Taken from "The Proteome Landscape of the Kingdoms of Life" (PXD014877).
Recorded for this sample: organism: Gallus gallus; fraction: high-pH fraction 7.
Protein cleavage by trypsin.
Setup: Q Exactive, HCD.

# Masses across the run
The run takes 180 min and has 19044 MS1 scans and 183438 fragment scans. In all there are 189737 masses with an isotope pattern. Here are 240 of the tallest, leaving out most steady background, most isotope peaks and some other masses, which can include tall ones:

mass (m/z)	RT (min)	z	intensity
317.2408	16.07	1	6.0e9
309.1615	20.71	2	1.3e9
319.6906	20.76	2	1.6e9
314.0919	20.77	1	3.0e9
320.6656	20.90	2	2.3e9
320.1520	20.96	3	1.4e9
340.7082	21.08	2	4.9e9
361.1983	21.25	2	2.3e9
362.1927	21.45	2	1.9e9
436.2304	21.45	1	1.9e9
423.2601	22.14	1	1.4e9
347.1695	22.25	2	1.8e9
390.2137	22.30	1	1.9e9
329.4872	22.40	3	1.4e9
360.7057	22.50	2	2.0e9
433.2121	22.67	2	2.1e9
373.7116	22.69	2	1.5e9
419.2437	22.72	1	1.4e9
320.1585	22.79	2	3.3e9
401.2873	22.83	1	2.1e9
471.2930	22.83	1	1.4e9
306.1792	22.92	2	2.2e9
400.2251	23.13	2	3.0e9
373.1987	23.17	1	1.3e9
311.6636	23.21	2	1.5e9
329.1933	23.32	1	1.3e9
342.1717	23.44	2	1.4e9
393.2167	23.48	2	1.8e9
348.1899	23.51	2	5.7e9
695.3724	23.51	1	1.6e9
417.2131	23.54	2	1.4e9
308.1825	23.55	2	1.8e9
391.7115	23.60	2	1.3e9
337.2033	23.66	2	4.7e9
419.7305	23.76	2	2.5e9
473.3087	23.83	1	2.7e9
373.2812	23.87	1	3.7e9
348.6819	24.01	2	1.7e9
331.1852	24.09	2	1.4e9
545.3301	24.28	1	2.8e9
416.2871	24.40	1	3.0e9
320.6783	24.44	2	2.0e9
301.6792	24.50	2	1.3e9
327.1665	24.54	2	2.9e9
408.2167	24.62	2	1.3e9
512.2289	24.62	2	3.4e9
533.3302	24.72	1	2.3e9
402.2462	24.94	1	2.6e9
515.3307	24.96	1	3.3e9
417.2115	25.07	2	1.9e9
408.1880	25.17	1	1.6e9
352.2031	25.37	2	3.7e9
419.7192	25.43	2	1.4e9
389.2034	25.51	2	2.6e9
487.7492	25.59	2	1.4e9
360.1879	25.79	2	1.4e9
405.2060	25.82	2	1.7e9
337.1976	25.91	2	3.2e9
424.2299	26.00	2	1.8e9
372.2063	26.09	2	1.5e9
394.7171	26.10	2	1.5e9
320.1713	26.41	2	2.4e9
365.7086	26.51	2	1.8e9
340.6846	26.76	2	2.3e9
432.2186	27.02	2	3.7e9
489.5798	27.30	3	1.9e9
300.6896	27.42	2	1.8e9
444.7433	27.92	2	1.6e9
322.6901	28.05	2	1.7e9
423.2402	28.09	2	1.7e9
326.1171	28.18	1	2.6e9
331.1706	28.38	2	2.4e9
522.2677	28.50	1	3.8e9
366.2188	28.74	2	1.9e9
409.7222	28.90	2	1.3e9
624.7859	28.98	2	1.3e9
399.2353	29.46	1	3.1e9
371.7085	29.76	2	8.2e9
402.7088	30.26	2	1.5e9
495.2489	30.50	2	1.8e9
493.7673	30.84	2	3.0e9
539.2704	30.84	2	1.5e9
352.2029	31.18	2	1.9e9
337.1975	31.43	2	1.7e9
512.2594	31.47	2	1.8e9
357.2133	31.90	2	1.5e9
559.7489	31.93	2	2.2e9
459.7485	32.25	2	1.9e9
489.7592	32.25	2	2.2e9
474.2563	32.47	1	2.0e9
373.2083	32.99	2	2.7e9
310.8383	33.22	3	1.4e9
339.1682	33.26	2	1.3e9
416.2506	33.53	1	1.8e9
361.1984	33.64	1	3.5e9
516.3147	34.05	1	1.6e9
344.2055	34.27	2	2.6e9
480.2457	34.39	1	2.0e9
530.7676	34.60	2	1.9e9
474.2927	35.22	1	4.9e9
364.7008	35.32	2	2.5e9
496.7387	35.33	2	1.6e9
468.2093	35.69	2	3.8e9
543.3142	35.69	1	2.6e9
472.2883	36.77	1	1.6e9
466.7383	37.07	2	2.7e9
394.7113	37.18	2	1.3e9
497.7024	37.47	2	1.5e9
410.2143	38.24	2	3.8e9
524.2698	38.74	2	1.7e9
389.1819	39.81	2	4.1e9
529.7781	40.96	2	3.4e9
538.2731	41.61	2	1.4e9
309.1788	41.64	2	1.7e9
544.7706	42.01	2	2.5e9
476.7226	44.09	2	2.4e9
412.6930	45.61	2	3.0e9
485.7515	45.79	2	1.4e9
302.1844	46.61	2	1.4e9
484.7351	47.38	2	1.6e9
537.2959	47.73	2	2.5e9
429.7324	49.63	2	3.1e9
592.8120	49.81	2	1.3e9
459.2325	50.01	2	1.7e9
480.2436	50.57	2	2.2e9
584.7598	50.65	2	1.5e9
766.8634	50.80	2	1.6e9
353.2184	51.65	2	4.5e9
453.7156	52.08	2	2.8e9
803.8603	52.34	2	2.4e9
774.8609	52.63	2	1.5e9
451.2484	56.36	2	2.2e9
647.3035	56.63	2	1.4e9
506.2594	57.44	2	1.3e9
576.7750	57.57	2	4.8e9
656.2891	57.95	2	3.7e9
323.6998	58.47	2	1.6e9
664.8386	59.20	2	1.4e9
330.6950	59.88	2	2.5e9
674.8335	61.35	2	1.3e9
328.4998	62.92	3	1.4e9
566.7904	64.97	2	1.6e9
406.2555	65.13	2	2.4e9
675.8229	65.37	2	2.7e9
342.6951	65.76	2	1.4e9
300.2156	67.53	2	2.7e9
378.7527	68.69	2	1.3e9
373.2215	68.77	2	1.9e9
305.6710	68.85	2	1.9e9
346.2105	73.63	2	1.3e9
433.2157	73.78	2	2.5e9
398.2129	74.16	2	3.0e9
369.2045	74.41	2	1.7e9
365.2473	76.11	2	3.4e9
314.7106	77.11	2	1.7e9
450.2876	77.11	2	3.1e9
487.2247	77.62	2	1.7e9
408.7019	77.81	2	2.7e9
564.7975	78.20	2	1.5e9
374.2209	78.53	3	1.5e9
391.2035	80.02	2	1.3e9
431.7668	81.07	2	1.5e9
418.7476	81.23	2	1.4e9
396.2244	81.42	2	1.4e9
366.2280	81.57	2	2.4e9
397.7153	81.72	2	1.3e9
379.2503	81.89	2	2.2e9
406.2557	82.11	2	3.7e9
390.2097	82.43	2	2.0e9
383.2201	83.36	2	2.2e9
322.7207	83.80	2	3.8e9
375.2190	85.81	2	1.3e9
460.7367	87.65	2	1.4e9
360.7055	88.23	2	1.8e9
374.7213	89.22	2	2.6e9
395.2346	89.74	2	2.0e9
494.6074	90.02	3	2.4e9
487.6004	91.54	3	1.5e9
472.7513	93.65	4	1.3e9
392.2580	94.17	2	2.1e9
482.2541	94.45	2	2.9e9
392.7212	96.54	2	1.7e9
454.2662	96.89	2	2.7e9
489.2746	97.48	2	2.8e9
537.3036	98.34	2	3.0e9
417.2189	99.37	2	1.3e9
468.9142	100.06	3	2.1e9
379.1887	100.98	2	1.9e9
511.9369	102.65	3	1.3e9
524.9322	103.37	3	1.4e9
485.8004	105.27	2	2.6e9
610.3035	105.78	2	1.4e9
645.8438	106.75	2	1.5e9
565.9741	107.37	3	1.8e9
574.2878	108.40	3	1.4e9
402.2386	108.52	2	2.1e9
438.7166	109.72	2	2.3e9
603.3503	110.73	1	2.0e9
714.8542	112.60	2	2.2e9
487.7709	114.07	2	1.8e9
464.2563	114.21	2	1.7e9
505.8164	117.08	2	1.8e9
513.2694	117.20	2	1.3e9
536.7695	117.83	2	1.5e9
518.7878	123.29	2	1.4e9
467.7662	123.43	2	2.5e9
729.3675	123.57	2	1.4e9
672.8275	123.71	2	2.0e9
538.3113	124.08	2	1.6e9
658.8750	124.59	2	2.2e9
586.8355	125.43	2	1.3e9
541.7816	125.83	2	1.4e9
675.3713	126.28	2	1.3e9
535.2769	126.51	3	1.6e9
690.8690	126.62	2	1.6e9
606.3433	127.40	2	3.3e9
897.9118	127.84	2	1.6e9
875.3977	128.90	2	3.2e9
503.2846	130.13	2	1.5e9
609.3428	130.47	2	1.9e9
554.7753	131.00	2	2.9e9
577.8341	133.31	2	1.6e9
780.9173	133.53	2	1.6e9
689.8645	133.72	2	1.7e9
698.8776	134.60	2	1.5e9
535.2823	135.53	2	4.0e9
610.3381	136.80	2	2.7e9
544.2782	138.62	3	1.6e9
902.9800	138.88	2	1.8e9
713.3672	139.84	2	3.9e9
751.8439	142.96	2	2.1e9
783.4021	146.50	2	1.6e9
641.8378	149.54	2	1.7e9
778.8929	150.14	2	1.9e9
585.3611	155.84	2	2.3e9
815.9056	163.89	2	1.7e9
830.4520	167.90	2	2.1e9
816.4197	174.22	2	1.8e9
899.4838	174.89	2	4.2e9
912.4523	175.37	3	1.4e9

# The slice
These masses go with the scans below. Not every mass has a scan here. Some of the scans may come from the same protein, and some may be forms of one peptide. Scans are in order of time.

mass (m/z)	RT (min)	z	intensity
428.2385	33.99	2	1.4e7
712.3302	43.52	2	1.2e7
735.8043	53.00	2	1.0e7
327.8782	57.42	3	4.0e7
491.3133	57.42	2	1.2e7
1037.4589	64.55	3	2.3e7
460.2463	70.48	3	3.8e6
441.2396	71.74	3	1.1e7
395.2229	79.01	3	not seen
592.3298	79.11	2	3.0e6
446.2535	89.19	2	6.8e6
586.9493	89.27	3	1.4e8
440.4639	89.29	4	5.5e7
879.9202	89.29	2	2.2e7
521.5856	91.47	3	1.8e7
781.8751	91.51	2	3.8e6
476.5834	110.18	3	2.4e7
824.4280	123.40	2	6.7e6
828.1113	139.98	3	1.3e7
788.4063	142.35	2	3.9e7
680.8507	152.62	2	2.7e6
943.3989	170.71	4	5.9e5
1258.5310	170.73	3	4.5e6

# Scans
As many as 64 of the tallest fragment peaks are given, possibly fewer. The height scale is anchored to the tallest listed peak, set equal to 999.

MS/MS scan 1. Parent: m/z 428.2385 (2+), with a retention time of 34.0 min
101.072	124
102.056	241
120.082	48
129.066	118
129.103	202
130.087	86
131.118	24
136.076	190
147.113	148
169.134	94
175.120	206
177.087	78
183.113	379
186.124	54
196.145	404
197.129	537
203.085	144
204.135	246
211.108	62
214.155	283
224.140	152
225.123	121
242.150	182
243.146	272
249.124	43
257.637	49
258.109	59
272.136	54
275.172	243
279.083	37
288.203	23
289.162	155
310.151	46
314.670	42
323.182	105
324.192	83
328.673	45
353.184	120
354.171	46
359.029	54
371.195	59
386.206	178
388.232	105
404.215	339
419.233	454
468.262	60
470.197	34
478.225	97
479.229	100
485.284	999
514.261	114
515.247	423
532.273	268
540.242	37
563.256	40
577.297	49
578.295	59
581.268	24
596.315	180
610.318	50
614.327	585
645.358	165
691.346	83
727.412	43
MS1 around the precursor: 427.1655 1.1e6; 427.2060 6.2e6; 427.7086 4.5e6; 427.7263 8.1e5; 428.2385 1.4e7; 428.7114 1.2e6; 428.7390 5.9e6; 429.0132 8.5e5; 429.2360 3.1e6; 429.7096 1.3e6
Leading candidate: QIEPVNR
Certainty: secure
Other candidates: nothing close
From: Anillin (ANLN, A0A8V0YR64)
Fragment assignments: 101.072 -> a1 | 102.056 -> imm E | 169.134 -> internal-PV-CO | 175.120 -> y1 | 197.129 -> internal-PV | 214.155 -> a2 | 224.140 -> b2-H2O | 225.123 -> b2-NH3 | 242.150 -> b2 | 243.146 -> y4^2 | 272.136 -> y2-NH3 | 289.162 -> y2 | 353.184 -> b3-H2O | 371.195 -> b3 | 388.232 -> y3 | 419.233 -> precursor-H2O^2 | 468.262 -> y4-NH3 | 485.284 -> y4 | 596.315 -> y5-H2O | 614.327 -> y5 | 727.412 -> y6

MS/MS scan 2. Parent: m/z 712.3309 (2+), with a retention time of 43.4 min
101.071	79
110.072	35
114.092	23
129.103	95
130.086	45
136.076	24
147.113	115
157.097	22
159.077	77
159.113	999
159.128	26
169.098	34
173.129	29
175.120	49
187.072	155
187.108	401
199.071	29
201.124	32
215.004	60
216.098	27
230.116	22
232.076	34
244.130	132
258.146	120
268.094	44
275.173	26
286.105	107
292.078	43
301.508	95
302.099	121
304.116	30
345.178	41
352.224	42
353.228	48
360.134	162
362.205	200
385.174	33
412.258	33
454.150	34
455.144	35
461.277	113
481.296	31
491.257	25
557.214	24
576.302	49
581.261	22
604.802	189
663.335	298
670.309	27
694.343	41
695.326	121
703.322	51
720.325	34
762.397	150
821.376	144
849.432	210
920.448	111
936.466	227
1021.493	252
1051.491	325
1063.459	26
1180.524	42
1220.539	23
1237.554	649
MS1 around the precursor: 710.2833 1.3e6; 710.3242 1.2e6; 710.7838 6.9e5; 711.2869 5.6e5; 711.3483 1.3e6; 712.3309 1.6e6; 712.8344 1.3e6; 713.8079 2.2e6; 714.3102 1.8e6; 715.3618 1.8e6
Leading candidate: SVGEDSSVSDVSQK
Certainty: secure
Other candidates: nothing close
From: Anillin (ANLN, A0A8V0YR64)
Fragment assignments: 101.071 -> imm Q | 129.103 -> y1-H2O | 130.086 -> y1-NH3 | 147.113 -> y1 | 157.097 -> internal-VG | 159.077 -> internal-GE-CO | 159.113 -> a2 | 169.098 -> b2-H2O | 187.072 -> internal-GE | 187.108 -> b2 | 216.098 -> internal-SQ | 244.130 -> b3 | 258.146 -> y2-NH3 | 275.173 -> y2 | 302.099 -> internal-GED | 345.178 -> y3-NH3 | 362.205 -> y3 | 461.277 -> y4 | 557.214 -> b6-H2O | 576.302 -> y5 | 663.335 -> y6 | 703.322 -> precursor-H2O^2 | 762.397 -> y7 | 849.432 -> y8 | 936.466 -> y9 | 1051.491 -> y10 | 1180.524 -> y11 | 1220.539 -> y12-NH3 | 1237.554 -> y12

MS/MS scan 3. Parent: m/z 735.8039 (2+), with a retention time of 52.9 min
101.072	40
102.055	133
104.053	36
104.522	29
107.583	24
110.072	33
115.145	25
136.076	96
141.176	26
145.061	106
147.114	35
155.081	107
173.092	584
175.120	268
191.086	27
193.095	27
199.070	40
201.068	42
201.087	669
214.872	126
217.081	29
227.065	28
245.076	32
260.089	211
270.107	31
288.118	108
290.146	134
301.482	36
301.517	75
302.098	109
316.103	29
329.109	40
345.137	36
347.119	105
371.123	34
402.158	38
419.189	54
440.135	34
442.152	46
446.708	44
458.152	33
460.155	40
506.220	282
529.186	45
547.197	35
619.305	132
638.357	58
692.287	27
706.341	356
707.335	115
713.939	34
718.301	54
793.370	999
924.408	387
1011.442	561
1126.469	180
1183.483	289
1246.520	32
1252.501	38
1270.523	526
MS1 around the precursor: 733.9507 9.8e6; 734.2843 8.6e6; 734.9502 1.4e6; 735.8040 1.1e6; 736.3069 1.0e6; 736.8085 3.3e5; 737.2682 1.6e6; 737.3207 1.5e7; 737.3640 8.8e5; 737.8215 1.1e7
Leading candidate: AESGDSMSSLSEDR
Certainty: secure
Other candidates: nothing close
From: Anillin (ANLN, A0A8V0YR64)
Fragment assignments: 102.055 -> imm E | 104.053 -> imm M | 145.061 -> internal-SG | 173.092 -> a2 | 175.120 -> y1 | 199.070 -> internal-ES-H2O | 201.087 -> b2 | 217.081 -> internal-ES | 227.065 -> internal-ED-H2O | 245.076 -> internal-ED | 260.089 -> internal-SGD | 270.107 -> b3-H2O | 288.118 -> b3 | 290.146 -> y2 | 345.137 -> b4 | 347.119 -> internal-SGDS | 402.158 -> y3-NH3 | 419.189 -> y3 | 442.152 -> b5-H2O | 506.220 -> y4 | 529.186 -> b6-H2O | 547.197 -> b6 | 619.305 -> y5 | 706.341 -> y6 | 793.370 -> y7 | 924.408 -> y8 | 1011.442 -> y9 | 1126.469 -> y10 | 1183.483 -> y11 | 1252.501 -> y12-H2O | 1270.523 -> y12

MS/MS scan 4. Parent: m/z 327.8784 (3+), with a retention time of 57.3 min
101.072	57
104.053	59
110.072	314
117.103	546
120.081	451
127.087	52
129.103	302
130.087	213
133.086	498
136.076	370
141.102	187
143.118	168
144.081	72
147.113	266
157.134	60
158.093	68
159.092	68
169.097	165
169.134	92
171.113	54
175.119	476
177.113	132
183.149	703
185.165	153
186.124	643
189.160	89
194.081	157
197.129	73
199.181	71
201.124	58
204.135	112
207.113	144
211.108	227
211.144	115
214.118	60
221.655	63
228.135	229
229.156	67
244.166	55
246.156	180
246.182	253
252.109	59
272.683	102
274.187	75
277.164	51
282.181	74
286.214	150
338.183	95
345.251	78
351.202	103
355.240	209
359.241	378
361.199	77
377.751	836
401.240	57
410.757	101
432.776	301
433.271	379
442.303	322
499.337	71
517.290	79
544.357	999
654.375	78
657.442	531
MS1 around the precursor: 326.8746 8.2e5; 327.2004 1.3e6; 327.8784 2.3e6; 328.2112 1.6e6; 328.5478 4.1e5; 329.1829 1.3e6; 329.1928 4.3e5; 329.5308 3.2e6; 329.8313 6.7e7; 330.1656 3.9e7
Leading candidate: VQPIK[Carbamidomethyl]LAR
Certainty: probable
Other candidates: nothing close
From: Small ribosomal subunit protein eS28 (RPS28, P62857, Homo sapiens)
Fragment assignments: 101.072 -> imm Q | 158.093 -> y1-NH3 | 175.119 -> y1 | 211.108 -> b2-NH3 | 228.135 -> b2 | 246.156 -> y2 | 272.683 -> y4^2 | 359.241 -> y3 | 377.751 -> y6^2 | 433.271 -> y7-NH3^2 | 544.357 -> y4 | 657.442 -> y5

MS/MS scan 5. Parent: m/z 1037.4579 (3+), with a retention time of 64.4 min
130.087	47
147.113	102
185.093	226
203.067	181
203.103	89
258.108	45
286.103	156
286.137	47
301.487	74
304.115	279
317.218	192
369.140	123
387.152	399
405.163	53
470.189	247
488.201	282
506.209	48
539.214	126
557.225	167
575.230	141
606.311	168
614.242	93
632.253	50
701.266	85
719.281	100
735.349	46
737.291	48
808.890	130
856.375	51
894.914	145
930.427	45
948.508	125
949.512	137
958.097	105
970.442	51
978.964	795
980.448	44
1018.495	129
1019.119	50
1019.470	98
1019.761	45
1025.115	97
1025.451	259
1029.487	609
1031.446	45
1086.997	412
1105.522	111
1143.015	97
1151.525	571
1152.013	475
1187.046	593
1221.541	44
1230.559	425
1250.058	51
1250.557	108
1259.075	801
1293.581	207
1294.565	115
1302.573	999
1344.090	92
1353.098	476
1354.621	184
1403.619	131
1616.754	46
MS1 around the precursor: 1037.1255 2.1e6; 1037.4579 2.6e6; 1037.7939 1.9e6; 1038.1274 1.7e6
Leading candidate: SDTTTSGSAEDTPAGDRPEESPSVESSDAVK as its M+1 isotope
Certainty: secure
Other candidates: nothing close
From: Anillin (ANLN, A0A8V0YR64)
Fragment assignments: 130.087 -> y1-NH3 | 147.113 -> y1 | 185.093 -> internal-SP | 203.067 -> b2 | 203.103 -> internal-TT | 286.103 -> b3-H2O | 286.137 -> internal-DAV | 304.115 -> b3 | 317.218 -> y3 | 387.152 -> b4-H2O | 405.163 -> b4 | 488.201 -> b5-H2O | 506.209 -> b5 | 575.230 -> b6-H2O | 606.311 -> y6 | 632.253 -> b7-H2O | 719.281 -> b8-H2O | 735.349 -> y7 | 737.291 -> b8 | 808.890 -> y15^2 | 894.914 -> y17^2 | 930.427 -> y18^2 | 970.442 -> y19-NH3^2 | 978.964 -> y19^2 | 1018.495 -> y10 | 1029.487 -> y20^2 | 1031.446 -> precursor-NH3^3 | 1086.997 -> y21^2 | 1105.522 -> y11 | 1143.015 -> y22-NH3^2 | 1151.525 -> y22^2 | 1187.046 -> y23^2 | 1221.541 -> y24-H2O^2 | 1230.559 -> y24^2 | 1250.058 -> y25-H2O^2 | 1250.557 -> y25-NH3^2 | 1259.075 -> y25^2 | 1293.581 -> y26-H2O^2 | 1302.573 -> y26^2 | 1344.090 -> y27-H2O^2 | 1353.098 -> y27^2 | 1403.619 -> y28^2 | 1616.754 -> y15

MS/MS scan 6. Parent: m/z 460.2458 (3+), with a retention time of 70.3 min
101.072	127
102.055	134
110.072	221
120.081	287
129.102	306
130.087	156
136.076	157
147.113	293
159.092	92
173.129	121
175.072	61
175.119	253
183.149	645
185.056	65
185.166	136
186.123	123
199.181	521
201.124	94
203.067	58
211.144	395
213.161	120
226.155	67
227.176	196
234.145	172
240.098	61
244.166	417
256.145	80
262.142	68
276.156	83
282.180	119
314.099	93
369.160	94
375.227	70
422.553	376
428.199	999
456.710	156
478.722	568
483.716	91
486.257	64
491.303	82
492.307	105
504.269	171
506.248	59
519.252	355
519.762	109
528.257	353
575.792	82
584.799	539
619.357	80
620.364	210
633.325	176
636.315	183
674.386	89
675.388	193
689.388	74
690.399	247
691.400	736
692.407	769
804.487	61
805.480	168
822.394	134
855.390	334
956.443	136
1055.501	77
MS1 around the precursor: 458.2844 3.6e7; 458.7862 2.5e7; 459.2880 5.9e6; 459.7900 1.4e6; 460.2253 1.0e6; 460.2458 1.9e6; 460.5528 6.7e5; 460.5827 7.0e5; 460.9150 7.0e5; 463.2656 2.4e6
Leading candidate: LPLVTPH[Carbamidomethyl]TQC[Carbamidomethyl]R
Certainty: favoured
Other candidates: nothing close
From: 26S proteasome regulatory subunit 4 (PSMC1, P62191, Homo sapiens), if the peptide is right
Fragment assignments: 101.072 -> imm Q | 110.072 -> imm H | 175.119 -> y1 | 183.149 -> a2 | 211.144 -> b2 | 422.553 -> y10^3 | 428.199 -> y6^2 | 478.722 -> y7^2 | 519.252 -> y8-H2O^2 | 528.257 -> y8^2 | 575.792 -> y9-H2O^2 | 584.799 -> y9^2 | 633.325 -> y10^2 | 855.390 -> y6 | 956.443 -> y7 | 1055.501 -> y8

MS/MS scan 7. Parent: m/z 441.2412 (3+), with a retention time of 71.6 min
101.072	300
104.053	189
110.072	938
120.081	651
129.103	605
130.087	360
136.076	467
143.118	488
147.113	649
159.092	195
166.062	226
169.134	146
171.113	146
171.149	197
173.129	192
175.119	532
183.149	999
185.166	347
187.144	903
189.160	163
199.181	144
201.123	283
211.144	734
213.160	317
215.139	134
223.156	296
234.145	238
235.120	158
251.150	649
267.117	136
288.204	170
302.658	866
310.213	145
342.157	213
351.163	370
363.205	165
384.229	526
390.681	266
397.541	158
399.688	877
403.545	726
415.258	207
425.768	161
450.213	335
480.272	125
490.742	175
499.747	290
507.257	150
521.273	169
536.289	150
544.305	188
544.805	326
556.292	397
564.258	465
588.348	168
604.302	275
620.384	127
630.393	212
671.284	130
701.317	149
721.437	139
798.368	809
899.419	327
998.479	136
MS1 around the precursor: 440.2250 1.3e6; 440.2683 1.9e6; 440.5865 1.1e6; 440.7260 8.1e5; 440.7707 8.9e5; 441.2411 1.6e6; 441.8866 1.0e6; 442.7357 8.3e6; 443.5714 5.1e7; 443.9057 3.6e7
Leading candidate: LPLVTPHTQC[Carbamidomethyl]R
Certainty: secure
Other candidates: nothing close
From: 26S proteasome regulatory subunit 4 (PSMC1, P62191, Homo sapiens)
Fragment assignments: 101.072 -> imm Q | 110.072 -> imm H | 175.119 -> y1 | 183.149 -> a2 | 211.144 -> b2 | 310.213 -> internal-PLV | 342.157 -> y5-H2O^2 | 351.163 -> y5^2 | 390.681 -> y6-H2O^2 | 399.688 -> y6^2 | 403.545 -> y10^3 | 450.213 -> y7^2 | 490.742 -> y8-H2O^2 | 499.747 -> y8^2 | 556.292 -> y9^2 | 564.258 -> y4 | 701.317 -> y5 | 798.368 -> y6 | 899.419 -> y7 | 998.479 -> y8

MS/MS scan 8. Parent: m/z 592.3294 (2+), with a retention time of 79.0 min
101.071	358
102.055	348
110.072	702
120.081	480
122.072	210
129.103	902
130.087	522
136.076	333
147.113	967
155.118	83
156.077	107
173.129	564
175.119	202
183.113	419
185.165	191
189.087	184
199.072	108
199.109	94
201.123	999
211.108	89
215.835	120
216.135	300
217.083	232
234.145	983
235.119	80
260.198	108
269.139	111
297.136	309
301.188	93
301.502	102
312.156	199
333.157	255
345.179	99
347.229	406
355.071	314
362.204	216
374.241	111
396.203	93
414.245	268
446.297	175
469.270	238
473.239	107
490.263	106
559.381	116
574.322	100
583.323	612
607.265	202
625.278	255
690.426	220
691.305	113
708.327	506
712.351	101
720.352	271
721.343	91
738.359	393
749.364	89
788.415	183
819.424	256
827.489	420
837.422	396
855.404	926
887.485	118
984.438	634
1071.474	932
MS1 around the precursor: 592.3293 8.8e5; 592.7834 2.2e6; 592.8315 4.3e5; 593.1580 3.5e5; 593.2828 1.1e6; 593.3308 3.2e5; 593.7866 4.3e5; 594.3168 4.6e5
Leading candidate: EVQHMLVLSK
Certainty: secure
Other candidates: nothing close
From: Coiled-coil domain containing 137 (CCDC137, A0A8V1ANZ5)
Fragment assignments: 101.071 -> imm Q | 102.055 -> a1 | 110.072 -> imm H | 129.103 -> y1-H2O | 130.087 -> y1-NH3 | 147.113 -> y1 | 201.123 -> a2 | 211.108 -> b2-H2O | 216.135 -> y2-H2O | 234.145 -> y2 | 347.229 -> y3 | 414.245 -> y7^2 | 446.297 -> y4 | 469.270 -> y8-H2O^2 | 559.381 -> y5 | 583.323 -> precursor-H2O^2 | 607.265 -> b5-H2O | 625.278 -> b5 | 690.426 -> y6 | 720.352 -> b6-H2O | 738.359 -> b6 | 819.424 -> b7-H2O | 827.489 -> y7 | 837.422 -> b7

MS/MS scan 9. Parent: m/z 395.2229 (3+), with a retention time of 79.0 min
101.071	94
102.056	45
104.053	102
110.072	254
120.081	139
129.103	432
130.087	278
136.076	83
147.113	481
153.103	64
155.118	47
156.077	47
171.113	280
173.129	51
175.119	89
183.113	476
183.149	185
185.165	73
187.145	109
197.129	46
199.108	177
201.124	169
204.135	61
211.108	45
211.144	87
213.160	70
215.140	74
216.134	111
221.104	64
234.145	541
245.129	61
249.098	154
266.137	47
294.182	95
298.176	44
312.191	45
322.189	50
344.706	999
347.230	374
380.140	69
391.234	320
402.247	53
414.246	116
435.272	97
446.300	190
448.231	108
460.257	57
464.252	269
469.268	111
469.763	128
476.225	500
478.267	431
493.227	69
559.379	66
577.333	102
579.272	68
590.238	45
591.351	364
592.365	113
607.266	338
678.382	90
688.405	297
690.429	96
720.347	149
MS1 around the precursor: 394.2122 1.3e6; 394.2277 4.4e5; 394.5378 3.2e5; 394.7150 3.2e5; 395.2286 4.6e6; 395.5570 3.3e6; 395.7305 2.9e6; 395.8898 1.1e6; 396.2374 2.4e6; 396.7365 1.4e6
Same neutral mass as scan 8, at another charge and at about the same time. Shared peaks include scan 8's y1, y2, y3, y4, y5, y6 and y7^2.
Leading candidate: EVQHMLVLSK
Certainty: secure
Other candidates: nothing close
From: Coiled-coil domain containing 137 (CCDC137, A0A8V1ANZ5)
Fragment assignments: 101.071 -> imm Q | 102.056 -> a1 | 104.053 -> imm M | 110.072 -> imm H | 129.103 -> y1-H2O | 130.087 -> y1-NH3 | 147.113 -> y1 | 185.165 -> internal-LV-CO | 201.124 -> a2 | 211.108 -> b2-H2O | 213.160 -> internal-LV | 215.140 -> y4-NH3^2 | 216.134 -> y2-H2O | 234.145 -> y2 | 347.230 -> y3 | 414.246 -> y7^2 | 446.300 -> y4 | 469.268 -> y8-H2O^2 | 469.763 -> y8-NH3^2 | 476.225 -> b4-H2O | 478.267 -> y8^2 | 559.379 -> y5 | 607.266 -> b5-H2O | 690.429 -> y6 | 720.347 -> b6-H2O

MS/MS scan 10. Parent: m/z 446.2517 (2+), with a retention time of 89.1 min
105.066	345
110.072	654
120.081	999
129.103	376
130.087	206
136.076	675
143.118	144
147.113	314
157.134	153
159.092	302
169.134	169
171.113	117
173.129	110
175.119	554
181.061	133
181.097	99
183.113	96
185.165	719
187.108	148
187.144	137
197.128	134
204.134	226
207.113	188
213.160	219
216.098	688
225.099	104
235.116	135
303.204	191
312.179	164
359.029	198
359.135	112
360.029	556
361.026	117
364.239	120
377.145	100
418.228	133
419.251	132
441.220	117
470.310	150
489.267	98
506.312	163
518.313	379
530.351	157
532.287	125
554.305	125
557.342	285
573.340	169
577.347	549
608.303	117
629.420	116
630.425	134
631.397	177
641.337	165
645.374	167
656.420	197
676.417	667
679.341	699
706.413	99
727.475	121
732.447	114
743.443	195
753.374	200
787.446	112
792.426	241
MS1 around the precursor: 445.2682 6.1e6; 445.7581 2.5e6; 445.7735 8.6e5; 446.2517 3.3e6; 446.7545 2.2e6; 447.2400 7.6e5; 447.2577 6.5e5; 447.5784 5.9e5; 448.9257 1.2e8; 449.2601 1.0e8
Leading candidate: VLAW[Trp->Kynurenin]DVGK
Certainty: probable
Other candidates: nothing close
From: AP-3 complex subunit mu-1 (AP3M1, Q5ZMP7)
Fragment assignments: 129.103 -> y1-H2O | 130.087 -> y1-NH3 | 147.113 -> y1 | 159.092 -> imm W | 185.165 -> a2 | 187.108 -> y2-NH3 | 204.134 -> y2 | 213.160 -> b2 | 303.204 -> y3 | 377.145 -> internal-AW[Trp->Kynurenin]D | 418.228 -> y4 | 608.303 -> y5 | 679.341 -> y6 | 792.426 -> y7

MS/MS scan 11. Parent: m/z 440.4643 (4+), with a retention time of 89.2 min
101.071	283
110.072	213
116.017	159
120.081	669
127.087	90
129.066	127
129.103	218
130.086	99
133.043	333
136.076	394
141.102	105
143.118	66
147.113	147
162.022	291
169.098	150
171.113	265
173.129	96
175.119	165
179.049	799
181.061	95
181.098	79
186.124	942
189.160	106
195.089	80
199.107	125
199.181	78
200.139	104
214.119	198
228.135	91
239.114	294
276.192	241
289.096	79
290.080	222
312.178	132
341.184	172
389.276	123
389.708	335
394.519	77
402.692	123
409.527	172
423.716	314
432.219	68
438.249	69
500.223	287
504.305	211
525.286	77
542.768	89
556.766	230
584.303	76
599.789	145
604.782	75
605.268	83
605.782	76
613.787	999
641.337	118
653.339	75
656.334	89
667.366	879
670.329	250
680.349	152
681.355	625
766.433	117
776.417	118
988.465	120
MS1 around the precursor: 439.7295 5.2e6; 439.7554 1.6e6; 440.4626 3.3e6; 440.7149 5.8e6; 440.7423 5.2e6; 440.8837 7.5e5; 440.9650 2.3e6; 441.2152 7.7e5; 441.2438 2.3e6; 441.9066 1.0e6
Leading candidate: THGSDHLHNLNLLQC[Carbamidomethyl]
Certainty: probable
Other candidates: nothing close
From: NADH-ubiquinone oxidoreductase chain 4L (MT-ND4L, P18942)
Fragment assignments: 101.071 -> imm Q | 110.072 -> imm H | 133.043 -> imm C(cam) | 179.049 -> y1 | 239.114 -> b2 | 289.096 -> y2-H2O | 290.080 -> y2-NH3 | 409.527 -> b11^3 | 500.223 -> b9^2 | 556.766 -> b10^2 | 604.782 -> b11-H2O^2 | 605.268 -> b11-NH3^2 | 613.787 -> b11^2 | 670.329 -> b12^2

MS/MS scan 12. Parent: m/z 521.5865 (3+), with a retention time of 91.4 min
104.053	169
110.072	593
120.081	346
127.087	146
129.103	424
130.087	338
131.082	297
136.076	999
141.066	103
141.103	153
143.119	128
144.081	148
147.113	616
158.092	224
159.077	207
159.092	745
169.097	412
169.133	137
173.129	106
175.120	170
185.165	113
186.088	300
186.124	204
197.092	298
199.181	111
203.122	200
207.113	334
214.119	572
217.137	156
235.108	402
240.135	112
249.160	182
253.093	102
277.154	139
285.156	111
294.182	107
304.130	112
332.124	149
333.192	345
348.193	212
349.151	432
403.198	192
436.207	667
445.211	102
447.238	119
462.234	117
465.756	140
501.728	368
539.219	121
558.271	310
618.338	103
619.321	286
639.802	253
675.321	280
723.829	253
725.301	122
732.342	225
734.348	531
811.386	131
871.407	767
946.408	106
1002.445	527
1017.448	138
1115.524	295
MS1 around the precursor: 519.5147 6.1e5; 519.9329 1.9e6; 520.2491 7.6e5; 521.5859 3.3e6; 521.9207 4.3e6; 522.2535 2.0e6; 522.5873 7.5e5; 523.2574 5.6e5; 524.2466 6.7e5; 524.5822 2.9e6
Leading candidate: VNAYLMHDTANWK
Certainty: secure
Other candidates: nothing close
From: Non-lysosomal glucosylceramidase (GBA2, A0A8V0Y789)
Fragment assignments: 104.053 -> imm M | 110.072 -> imm H | 129.103 -> y1-H2O | 130.087 -> y1-NH3 | 136.076 -> imm Y | 147.113 -> y1 | 158.092 -> internal-NA-CO | 159.092 -> imm W | 186.088 -> internal-NA | 186.124 -> a2 | 197.092 -> b2-NH3 | 207.113 -> internal-AY-CO | 214.119 -> b2 | 235.108 -> internal-AY | 249.160 -> internal-YL-CO | 253.093 -> internal-HD | 277.154 -> internal-YL | 285.156 -> b3 | 333.192 -> y2 | 348.193 -> internal-AYL | 349.151 -> internal-NAY | 436.207 -> y7^2 | 447.238 -> y3 | 462.234 -> internal-NAYL | 501.728 -> y8^2 | 558.271 -> y9^2 | 619.321 -> y5 | 639.802 -> y10^2 | 675.321 -> y11^2 | 723.829 -> y12-NH3^2 | 732.342 -> y12^2 | 734.348 -> y6 | 811.386 -> b7-H2O | 871.407 -> y7 | 1002.445 -> y8 | 1115.524 -> y9

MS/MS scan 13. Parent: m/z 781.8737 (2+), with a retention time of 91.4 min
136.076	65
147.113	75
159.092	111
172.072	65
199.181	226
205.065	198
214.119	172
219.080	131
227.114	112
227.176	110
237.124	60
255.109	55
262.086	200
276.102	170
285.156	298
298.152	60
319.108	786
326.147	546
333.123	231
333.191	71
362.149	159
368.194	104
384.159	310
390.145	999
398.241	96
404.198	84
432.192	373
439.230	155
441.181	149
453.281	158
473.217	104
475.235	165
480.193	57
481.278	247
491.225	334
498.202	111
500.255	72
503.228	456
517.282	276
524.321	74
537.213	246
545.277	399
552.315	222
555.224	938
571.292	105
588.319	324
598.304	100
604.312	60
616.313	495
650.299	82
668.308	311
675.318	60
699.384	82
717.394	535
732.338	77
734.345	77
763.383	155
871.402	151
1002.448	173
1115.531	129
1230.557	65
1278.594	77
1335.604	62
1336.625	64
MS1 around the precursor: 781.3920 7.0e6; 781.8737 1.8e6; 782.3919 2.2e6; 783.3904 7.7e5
The same neutral mass as scan 12, at another charge and at about the same time. The peaks in common include scan 12's y1, y2, y6, y7, y8, y9, y11^2 and y12^2.
Leading candidate: VNAYLMHDTANWK
Certainty: probable
Other candidates: nothing close
From: Non-lysosomal glucosylceramidase (GBA2, A0A8V0Y789)
Fragment assignments: 136.076 -> imm Y | 147.113 -> y1 | 159.092 -> imm W | 214.119 -> b2 | 285.156 -> b3 | 333.191 -> y2 | 675.318 -> y11^2 | 732.338 -> y12^2 | 734.345 -> y6 | 871.402 -> y7 | 1002.448 -> y8 | 1115.531 -> y9 | 1230.557 -> b11 | 1278.594 -> y10

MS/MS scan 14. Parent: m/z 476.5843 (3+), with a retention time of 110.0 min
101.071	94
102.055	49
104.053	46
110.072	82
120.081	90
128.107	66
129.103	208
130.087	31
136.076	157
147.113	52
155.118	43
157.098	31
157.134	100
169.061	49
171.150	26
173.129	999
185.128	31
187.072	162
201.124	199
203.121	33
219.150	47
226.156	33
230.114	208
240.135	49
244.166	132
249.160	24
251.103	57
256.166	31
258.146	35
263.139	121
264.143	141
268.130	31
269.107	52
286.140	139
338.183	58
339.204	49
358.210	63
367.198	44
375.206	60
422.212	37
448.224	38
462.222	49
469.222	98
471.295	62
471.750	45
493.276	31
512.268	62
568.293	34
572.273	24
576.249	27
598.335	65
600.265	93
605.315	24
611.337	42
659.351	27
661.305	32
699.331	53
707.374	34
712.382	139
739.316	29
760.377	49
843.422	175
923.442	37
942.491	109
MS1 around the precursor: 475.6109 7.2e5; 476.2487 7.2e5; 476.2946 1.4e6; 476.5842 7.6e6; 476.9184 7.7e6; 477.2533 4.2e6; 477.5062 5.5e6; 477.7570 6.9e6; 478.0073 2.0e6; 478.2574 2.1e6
Leading candidate: TVEGVVMTVHMPK
Certainty: secure
Other candidates: nothing close
From: AP-3 complex subunit mu-1 (AP3M1, Q5ZMP7)
Fragment assignments: 102.055 -> imm E | 104.053 -> imm M | 110.072 -> imm H | 129.103 -> y1-H2O | 130.087 -> y1-NH3 | 147.113 -> y1 | 157.098 -> internal-GV | 169.061 -> internal-EG-H2O | 173.129 -> a2 | 187.072 -> internal-EG | 201.124 -> b2 | 226.156 -> y2-H2O | 244.166 -> y2 | 256.166 -> internal-GVV | 268.130 -> internal-VEG-H2O | 269.107 -> internal-HM | 286.140 -> internal-VEG | 338.183 -> internal-TVH | 375.206 -> y3 | 422.212 -> y7^2 | 469.222 -> internal-MTVH | 471.750 -> y8^2 | 512.268 -> y4 | 605.315 -> y11-H2O^2 | 611.337 -> y5 | 712.382 -> y6 | 843.422 -> y7 | 942.491 -> y8

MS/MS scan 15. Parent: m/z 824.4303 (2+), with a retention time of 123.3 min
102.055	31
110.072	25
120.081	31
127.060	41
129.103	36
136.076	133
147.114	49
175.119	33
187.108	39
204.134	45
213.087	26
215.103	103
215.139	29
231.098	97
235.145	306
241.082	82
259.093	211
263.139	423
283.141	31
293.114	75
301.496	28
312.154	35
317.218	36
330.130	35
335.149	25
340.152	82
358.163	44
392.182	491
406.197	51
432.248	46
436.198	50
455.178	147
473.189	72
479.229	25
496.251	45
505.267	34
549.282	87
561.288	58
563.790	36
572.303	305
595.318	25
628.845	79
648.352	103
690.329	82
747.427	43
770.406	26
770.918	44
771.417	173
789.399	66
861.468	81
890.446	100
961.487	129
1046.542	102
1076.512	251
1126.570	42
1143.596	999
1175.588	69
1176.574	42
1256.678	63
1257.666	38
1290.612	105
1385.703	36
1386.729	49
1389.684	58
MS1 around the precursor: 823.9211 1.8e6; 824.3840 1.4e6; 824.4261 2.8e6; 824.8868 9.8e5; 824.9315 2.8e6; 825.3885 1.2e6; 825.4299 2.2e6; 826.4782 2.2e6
Leading candidate: VYELPGQNVVLTC[Carbamidomethyl]R
Certainty: secure
Other candidates: nothing close
From: Non-lysosomal glucosylceramidase (GBA2, A0A8V0Y789)
Fragment assignments: 102.055 -> imm E | 136.076 -> imm Y | 175.119 -> y1 | 215.139 -> internal-LT | 235.145 -> a2 | 263.139 -> b2 | 283.141 -> internal-PGQ | 293.114 -> internal-YE | 335.149 -> y2 | 392.182 -> b3 | 406.197 -> internal-YEL | 436.198 -> y3 | 496.251 -> internal-PGQNV | 505.267 -> b4 | 549.282 -> y4 | 563.790 -> y10-NH3^2 | 572.303 -> y10^2 | 595.318 -> internal-PGQNVV | 628.845 -> y11^2 | 648.352 -> y5 | 747.427 -> y6 | 861.468 -> y7 | 1046.542 -> y9 | 1126.570 -> y10-NH3 | 1143.596 -> y10 | 1256.678 -> y11

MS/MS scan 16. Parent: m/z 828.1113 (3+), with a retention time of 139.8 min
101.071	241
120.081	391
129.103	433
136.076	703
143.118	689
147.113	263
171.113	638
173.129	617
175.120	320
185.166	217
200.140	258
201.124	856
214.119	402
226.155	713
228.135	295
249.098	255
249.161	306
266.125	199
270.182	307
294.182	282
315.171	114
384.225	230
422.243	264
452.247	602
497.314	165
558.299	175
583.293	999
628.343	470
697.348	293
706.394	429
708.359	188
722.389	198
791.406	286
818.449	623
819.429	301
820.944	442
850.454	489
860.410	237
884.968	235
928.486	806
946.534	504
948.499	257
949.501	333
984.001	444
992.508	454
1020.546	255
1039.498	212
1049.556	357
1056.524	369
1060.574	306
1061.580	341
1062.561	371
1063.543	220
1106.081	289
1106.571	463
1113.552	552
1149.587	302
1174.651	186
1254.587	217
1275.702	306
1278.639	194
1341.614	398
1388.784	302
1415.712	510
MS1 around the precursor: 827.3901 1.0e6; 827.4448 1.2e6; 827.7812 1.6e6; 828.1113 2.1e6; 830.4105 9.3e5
Leading candidate: GIVNLQSGAPKPEENPSLNIQFK as its M+2 isotope
Certainty: probable
Other candidates: nothing close
From: AP-3 complex subunit mu-1 (AP3M1, Q5ZMP7)
Fragment assignments: 101.071 -> imm Q | 120.081 -> imm F | 129.103 -> y1-H2O | 143.118 -> a2 | 147.113 -> y1 | 171.113 -> b2 | 270.182 -> b3 | 294.182 -> y2 | 384.225 -> b4 | 422.243 -> y3 | 497.314 -> b5 | 708.359 -> y12^2 | 820.944 -> y14^2 | 884.968 -> y16^2 | 928.486 -> y17^2 | 946.534 -> y8 | 984.001 -> y18-NH3^2 | 992.508 -> y18^2 | 1060.574 -> y9 | 1061.580 -> y9 isotope | 1106.081 -> y20^2 | 1415.712 -> y12

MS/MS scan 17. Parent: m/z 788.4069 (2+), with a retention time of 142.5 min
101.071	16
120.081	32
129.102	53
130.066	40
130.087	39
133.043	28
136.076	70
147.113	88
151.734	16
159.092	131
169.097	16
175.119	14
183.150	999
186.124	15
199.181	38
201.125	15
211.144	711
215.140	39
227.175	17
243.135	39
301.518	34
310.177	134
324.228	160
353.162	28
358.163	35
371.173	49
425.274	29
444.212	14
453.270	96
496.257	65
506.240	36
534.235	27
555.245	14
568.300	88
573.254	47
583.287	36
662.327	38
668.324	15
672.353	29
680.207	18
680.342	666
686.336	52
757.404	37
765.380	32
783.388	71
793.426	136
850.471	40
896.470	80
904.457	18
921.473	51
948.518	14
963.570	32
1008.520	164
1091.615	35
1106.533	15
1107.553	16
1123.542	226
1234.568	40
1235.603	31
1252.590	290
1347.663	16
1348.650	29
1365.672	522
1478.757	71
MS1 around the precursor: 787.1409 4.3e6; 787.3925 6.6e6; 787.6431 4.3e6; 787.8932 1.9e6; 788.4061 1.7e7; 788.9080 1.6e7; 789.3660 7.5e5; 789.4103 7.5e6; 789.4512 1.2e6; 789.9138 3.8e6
Leading candidate: PILEDSQLPSWYK
Certainty: secure
Other candidates: nothing close
From: Non-lysosomal glucosylceramidase (GBA2, A0A8V0Y789)
Fragment assignments: 101.071 -> imm Q | 129.102 -> y1-H2O | 130.087 -> y1-NH3 | 136.076 -> imm Y | 147.113 -> y1 | 159.092 -> imm W | 183.150 -> a2 | 199.181 -> internal-IL-CO | 211.144 -> b2 | 215.140 -> internal-LE-CO | 227.175 -> internal-IL | 243.135 -> internal-LE | 310.177 -> y2 | 324.228 -> b3 | 353.162 -> internal-PSW-H2O | 358.163 -> internal-LED | 371.173 -> internal-PSW | 425.274 -> a4 | 444.212 -> internal-DSQL | 453.270 -> b4 | 496.257 -> y3 | 534.235 -> internal-PSWY | 568.300 -> b5 | 583.287 -> y4 | 662.327 -> y5-H2O | 680.342 -> y5 | 765.380 -> b7-H2O | 783.388 -> b7 | 793.426 -> y6 | 896.470 -> b8 | 904.457 -> y7-NH3 | 1008.520 -> y8 | 1123.542 -> y9 | 1234.568 -> y10-H2O | 1252.590 -> y10 | 1347.663 -> y11-H2O | 1348.650 -> y11-NH3 | 1365.672 -> y11 | 1478.757 -> y12

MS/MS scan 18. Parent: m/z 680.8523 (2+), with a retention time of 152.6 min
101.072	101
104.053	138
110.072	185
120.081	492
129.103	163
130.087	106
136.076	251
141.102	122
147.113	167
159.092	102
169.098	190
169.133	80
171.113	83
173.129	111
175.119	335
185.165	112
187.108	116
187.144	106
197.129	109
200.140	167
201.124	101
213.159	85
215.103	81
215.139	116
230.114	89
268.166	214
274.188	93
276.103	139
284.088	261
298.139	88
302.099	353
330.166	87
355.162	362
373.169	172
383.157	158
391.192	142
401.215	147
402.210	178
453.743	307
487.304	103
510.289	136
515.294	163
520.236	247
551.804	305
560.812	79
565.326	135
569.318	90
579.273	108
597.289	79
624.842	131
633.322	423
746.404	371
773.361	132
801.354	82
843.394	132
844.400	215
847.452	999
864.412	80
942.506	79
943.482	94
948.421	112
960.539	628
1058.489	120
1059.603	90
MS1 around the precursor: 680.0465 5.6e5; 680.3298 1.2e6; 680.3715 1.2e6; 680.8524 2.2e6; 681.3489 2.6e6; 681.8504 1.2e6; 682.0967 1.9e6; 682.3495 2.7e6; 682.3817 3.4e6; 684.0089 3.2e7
Leading candidate: EGDVLTLLESER
Certainty: secure
Other candidates: nothing close
From: Small ribosomal subunit protein eS28 (RPS28, P62857, Homo sapiens) (or a close relative)
Fragment assignments: 175.119 -> y1 | 284.088 -> b3-H2O | 302.099 -> b3 | 330.166 -> internal-LES | 383.157 -> b4-H2O | 391.192 -> y3 | 520.236 -> y4 | 597.289 -> b6-H2O | 633.322 -> y5 | 746.404 -> y6 | 847.452 -> y7 | 960.539 -> y8 | 1059.603 -> y9

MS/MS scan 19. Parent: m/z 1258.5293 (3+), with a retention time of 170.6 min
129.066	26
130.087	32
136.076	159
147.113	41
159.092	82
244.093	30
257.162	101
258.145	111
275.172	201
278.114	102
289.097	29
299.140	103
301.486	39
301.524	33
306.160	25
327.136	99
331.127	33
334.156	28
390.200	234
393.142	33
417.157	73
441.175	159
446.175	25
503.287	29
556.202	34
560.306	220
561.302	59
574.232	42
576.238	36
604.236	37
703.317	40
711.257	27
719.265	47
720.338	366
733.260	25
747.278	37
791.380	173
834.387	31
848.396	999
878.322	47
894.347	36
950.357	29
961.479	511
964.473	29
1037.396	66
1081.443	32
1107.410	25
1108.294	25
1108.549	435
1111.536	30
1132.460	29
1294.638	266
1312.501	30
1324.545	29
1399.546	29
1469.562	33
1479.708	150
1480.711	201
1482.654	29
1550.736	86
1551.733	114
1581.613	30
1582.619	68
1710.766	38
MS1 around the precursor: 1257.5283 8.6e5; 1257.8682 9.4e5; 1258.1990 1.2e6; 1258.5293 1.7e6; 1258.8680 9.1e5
Leading candidate: YYNYDSSGSSTSSSIMSDQC[Carbamidomethyl]AGQWFLGAC[Carbamidomethyl]GLDQK as its M+3 isotope
Certainty: probable
Other candidates: nothing close
From: Non-lysosomal glucosylceramidase (GBA2, A0A8V0Y789)
Fragment assignments: 129.066 -> internal-AG | 130.087 -> y1-NH3 | 136.076 -> imm Y | 147.113 -> y1 | 159.092 -> imm W | 244.093 -> internal-DQ | 257.162 -> y2-H2O | 258.145 -> y2-NH3 | 275.172 -> y2 | 278.114 -> internal-YN | 289.097 -> internal-QC[Carbamidomethyl] | 299.140 -> a2 | 306.160 -> internal-WF-CO | 327.136 -> b2 | 331.127 -> internal-SDQ | 334.156 -> internal-WF | 390.200 -> y3 | 393.142 -> internal-NYD | 417.157 -> internal-QC[Carbamidomethyl]AG | 441.175 -> b3 | 446.175 -> internal-C[Carbamidomethyl]GLD | 503.287 -> y4 | 556.202 -> internal-YNYD | 560.306 -> y5 | 604.236 -> b4 | 703.317 -> y6-NH3 | 719.265 -> b5 | 720.338 -> y6 | 791.380 -> y7 | 848.396 -> y8 | 950.357 -> b8 | 961.479 -> y9 | 1037.396 -> b9 | 1108.549 -> y10 | 1294.638 -> y11 | 1312.501 -> b12 | 1399.546 -> b13 | 1479.708 -> y13 | 1480.711 -> y13 isotope | 1550.736 -> y14 | 1551.733 -> y14 isotope | 1582.619 -> b15-NH3 | 1710.766 -> y15

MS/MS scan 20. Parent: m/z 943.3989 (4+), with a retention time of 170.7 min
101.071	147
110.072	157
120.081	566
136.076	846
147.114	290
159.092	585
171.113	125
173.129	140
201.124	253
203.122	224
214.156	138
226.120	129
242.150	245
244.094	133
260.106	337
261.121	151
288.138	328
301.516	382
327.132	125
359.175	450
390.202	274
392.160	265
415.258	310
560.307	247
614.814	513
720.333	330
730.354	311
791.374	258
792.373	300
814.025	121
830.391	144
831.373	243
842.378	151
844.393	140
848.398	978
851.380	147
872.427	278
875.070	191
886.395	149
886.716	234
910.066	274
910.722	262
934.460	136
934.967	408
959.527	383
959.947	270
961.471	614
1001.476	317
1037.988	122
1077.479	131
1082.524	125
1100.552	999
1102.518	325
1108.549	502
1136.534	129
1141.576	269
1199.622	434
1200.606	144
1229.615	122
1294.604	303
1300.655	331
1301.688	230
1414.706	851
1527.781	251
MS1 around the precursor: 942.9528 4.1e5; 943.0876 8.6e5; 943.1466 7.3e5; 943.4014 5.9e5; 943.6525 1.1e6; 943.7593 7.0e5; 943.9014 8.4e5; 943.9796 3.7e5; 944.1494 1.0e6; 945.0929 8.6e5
Leading candidate: YYNYDSSGSSTSSSIMSDQC[Carbamidomethyl]AGQWFLGAC[Carbamidomethyl]GLDQK
Certainty: probable
Other candidates: nothing close
From: Non-lysosomal glucosylceramidase (GBA2, A0A8V0Y789)
Fragment assignments: 101.071 -> imm Q | 120.081 -> imm F | 136.076 -> imm Y | 147.114 -> y1 | 159.092 -> imm W | 242.150 -> internal-LGA | 327.132 -> b2 | 390.202 -> y3 | 560.307 -> y5 | 720.333 -> y6 | 791.374 -> y7 | 830.391 -> y8-H2O | 831.373 -> y8-NH3 | 848.398 -> y8 | 961.471 -> y9 | 1077.479 -> y19-H2O^2 | 1108.549 -> y10 | 1294.604 -> y11

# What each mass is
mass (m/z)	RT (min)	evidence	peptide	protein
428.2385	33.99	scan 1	QIEPVNR	ANLN
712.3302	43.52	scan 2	SVGEDSSVSDVSQK	ANLN
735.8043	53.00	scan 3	AESGDSMSSLSEDR	ANLN
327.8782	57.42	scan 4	VQPIK[Carbamidomethyl]LAR	RPS28
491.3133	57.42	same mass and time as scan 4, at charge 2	VQPIK[Carbamidomethyl]LAR	RPS28
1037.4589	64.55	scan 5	SDTTTSGSAEDTPAGDRPEESPSVESSDAVK as its M+1 isotope	ANLN
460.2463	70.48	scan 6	LPLVTPH[Carbamidomethyl]TQC[Carbamidomethyl]R (uncertain)	PSMC1, if the peptide is right
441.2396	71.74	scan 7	LPLVTPHTQC[Carbamidomethyl]R	PSMC1
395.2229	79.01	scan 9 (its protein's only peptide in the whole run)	EVQHMLVLSK	CCDC137 (rests on one peptide)
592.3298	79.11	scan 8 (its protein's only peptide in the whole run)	EVQHMLVLSK	CCDC137 (rests on one peptide)
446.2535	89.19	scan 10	VLAW[Trp->Kynurenin]DVGK	AP3M1
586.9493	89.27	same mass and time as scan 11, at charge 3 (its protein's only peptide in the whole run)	THGSDHLHNLNLLQC[Carbamidomethyl]	MT-ND4L (rests on one peptide)
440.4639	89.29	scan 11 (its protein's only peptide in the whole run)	THGSDHLHNLNLLQC[Carbamidomethyl]	MT-ND4L (rests on one peptide)
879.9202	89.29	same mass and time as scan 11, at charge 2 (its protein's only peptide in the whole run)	THGSDHLHNLNLLQC[Carbamidomethyl]	MT-ND4L (rests on one peptide)
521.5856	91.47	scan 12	VNAYLMHDTANWK	GBA2
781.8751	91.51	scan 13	VNAYLMHDTANWK	GBA2
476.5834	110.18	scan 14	TVEGVVMTVHMPK	AP3M1
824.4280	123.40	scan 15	VYELPGQNVVLTC[Carbamidomethyl]R	GBA2
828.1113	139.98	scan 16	GIVNLQSGAPKPEENPSLNIQFK as its M+2 isotope	AP3M1
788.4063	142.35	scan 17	PILEDSQLPSWYK	GBA2
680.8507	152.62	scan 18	EGDVLTLLESER	RPS28 (or a close relative)
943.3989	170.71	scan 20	YYNYDSSGSSTSSSIMSDQC[Carbamidomethyl]AGQWFLGAC[Carbamidomethyl]GLDQK	GBA2
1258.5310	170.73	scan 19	YYNYDSSGSSTSSSIMSDQC[Carbamidomethyl]AGQWFLGAC[Carbamidomethyl]GLDQK as its M+3 isotope	GBA2

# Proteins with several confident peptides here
- Scans 1, 2, 3 and 5: 4 peptides of Anillin (ANLN, A0A8V0YR64). These scans cover residues 456-486, 605-618, 630-643 and 1037-1043 of its 1120 residues.
- Scans 4 and 18: 2 peptides of Small ribosomal subunit protein eS28 (RPS28, P62857, Homo sapiens). These scans cover residues 6-13 and 52-63 of its 69 residues. 1 of the peptides could also come from a close relative.
- Scans 10, 14 and 16: 3 peptides of AP-3 complex subunit mu-1 (AP3M1, Q5ZMP7). These scans cover residues 304-316, 338-345 and 356-378 of its 418 residues.
- Scans 12, 13, 15, 17, 19 and 20: 4 peptides of Non-lysosomal glucosylceramidase (GBA2, A0A8V0Y789). These scans cover residues 177-190, 404-416, 549-561 and 678-711 of its 851 residues.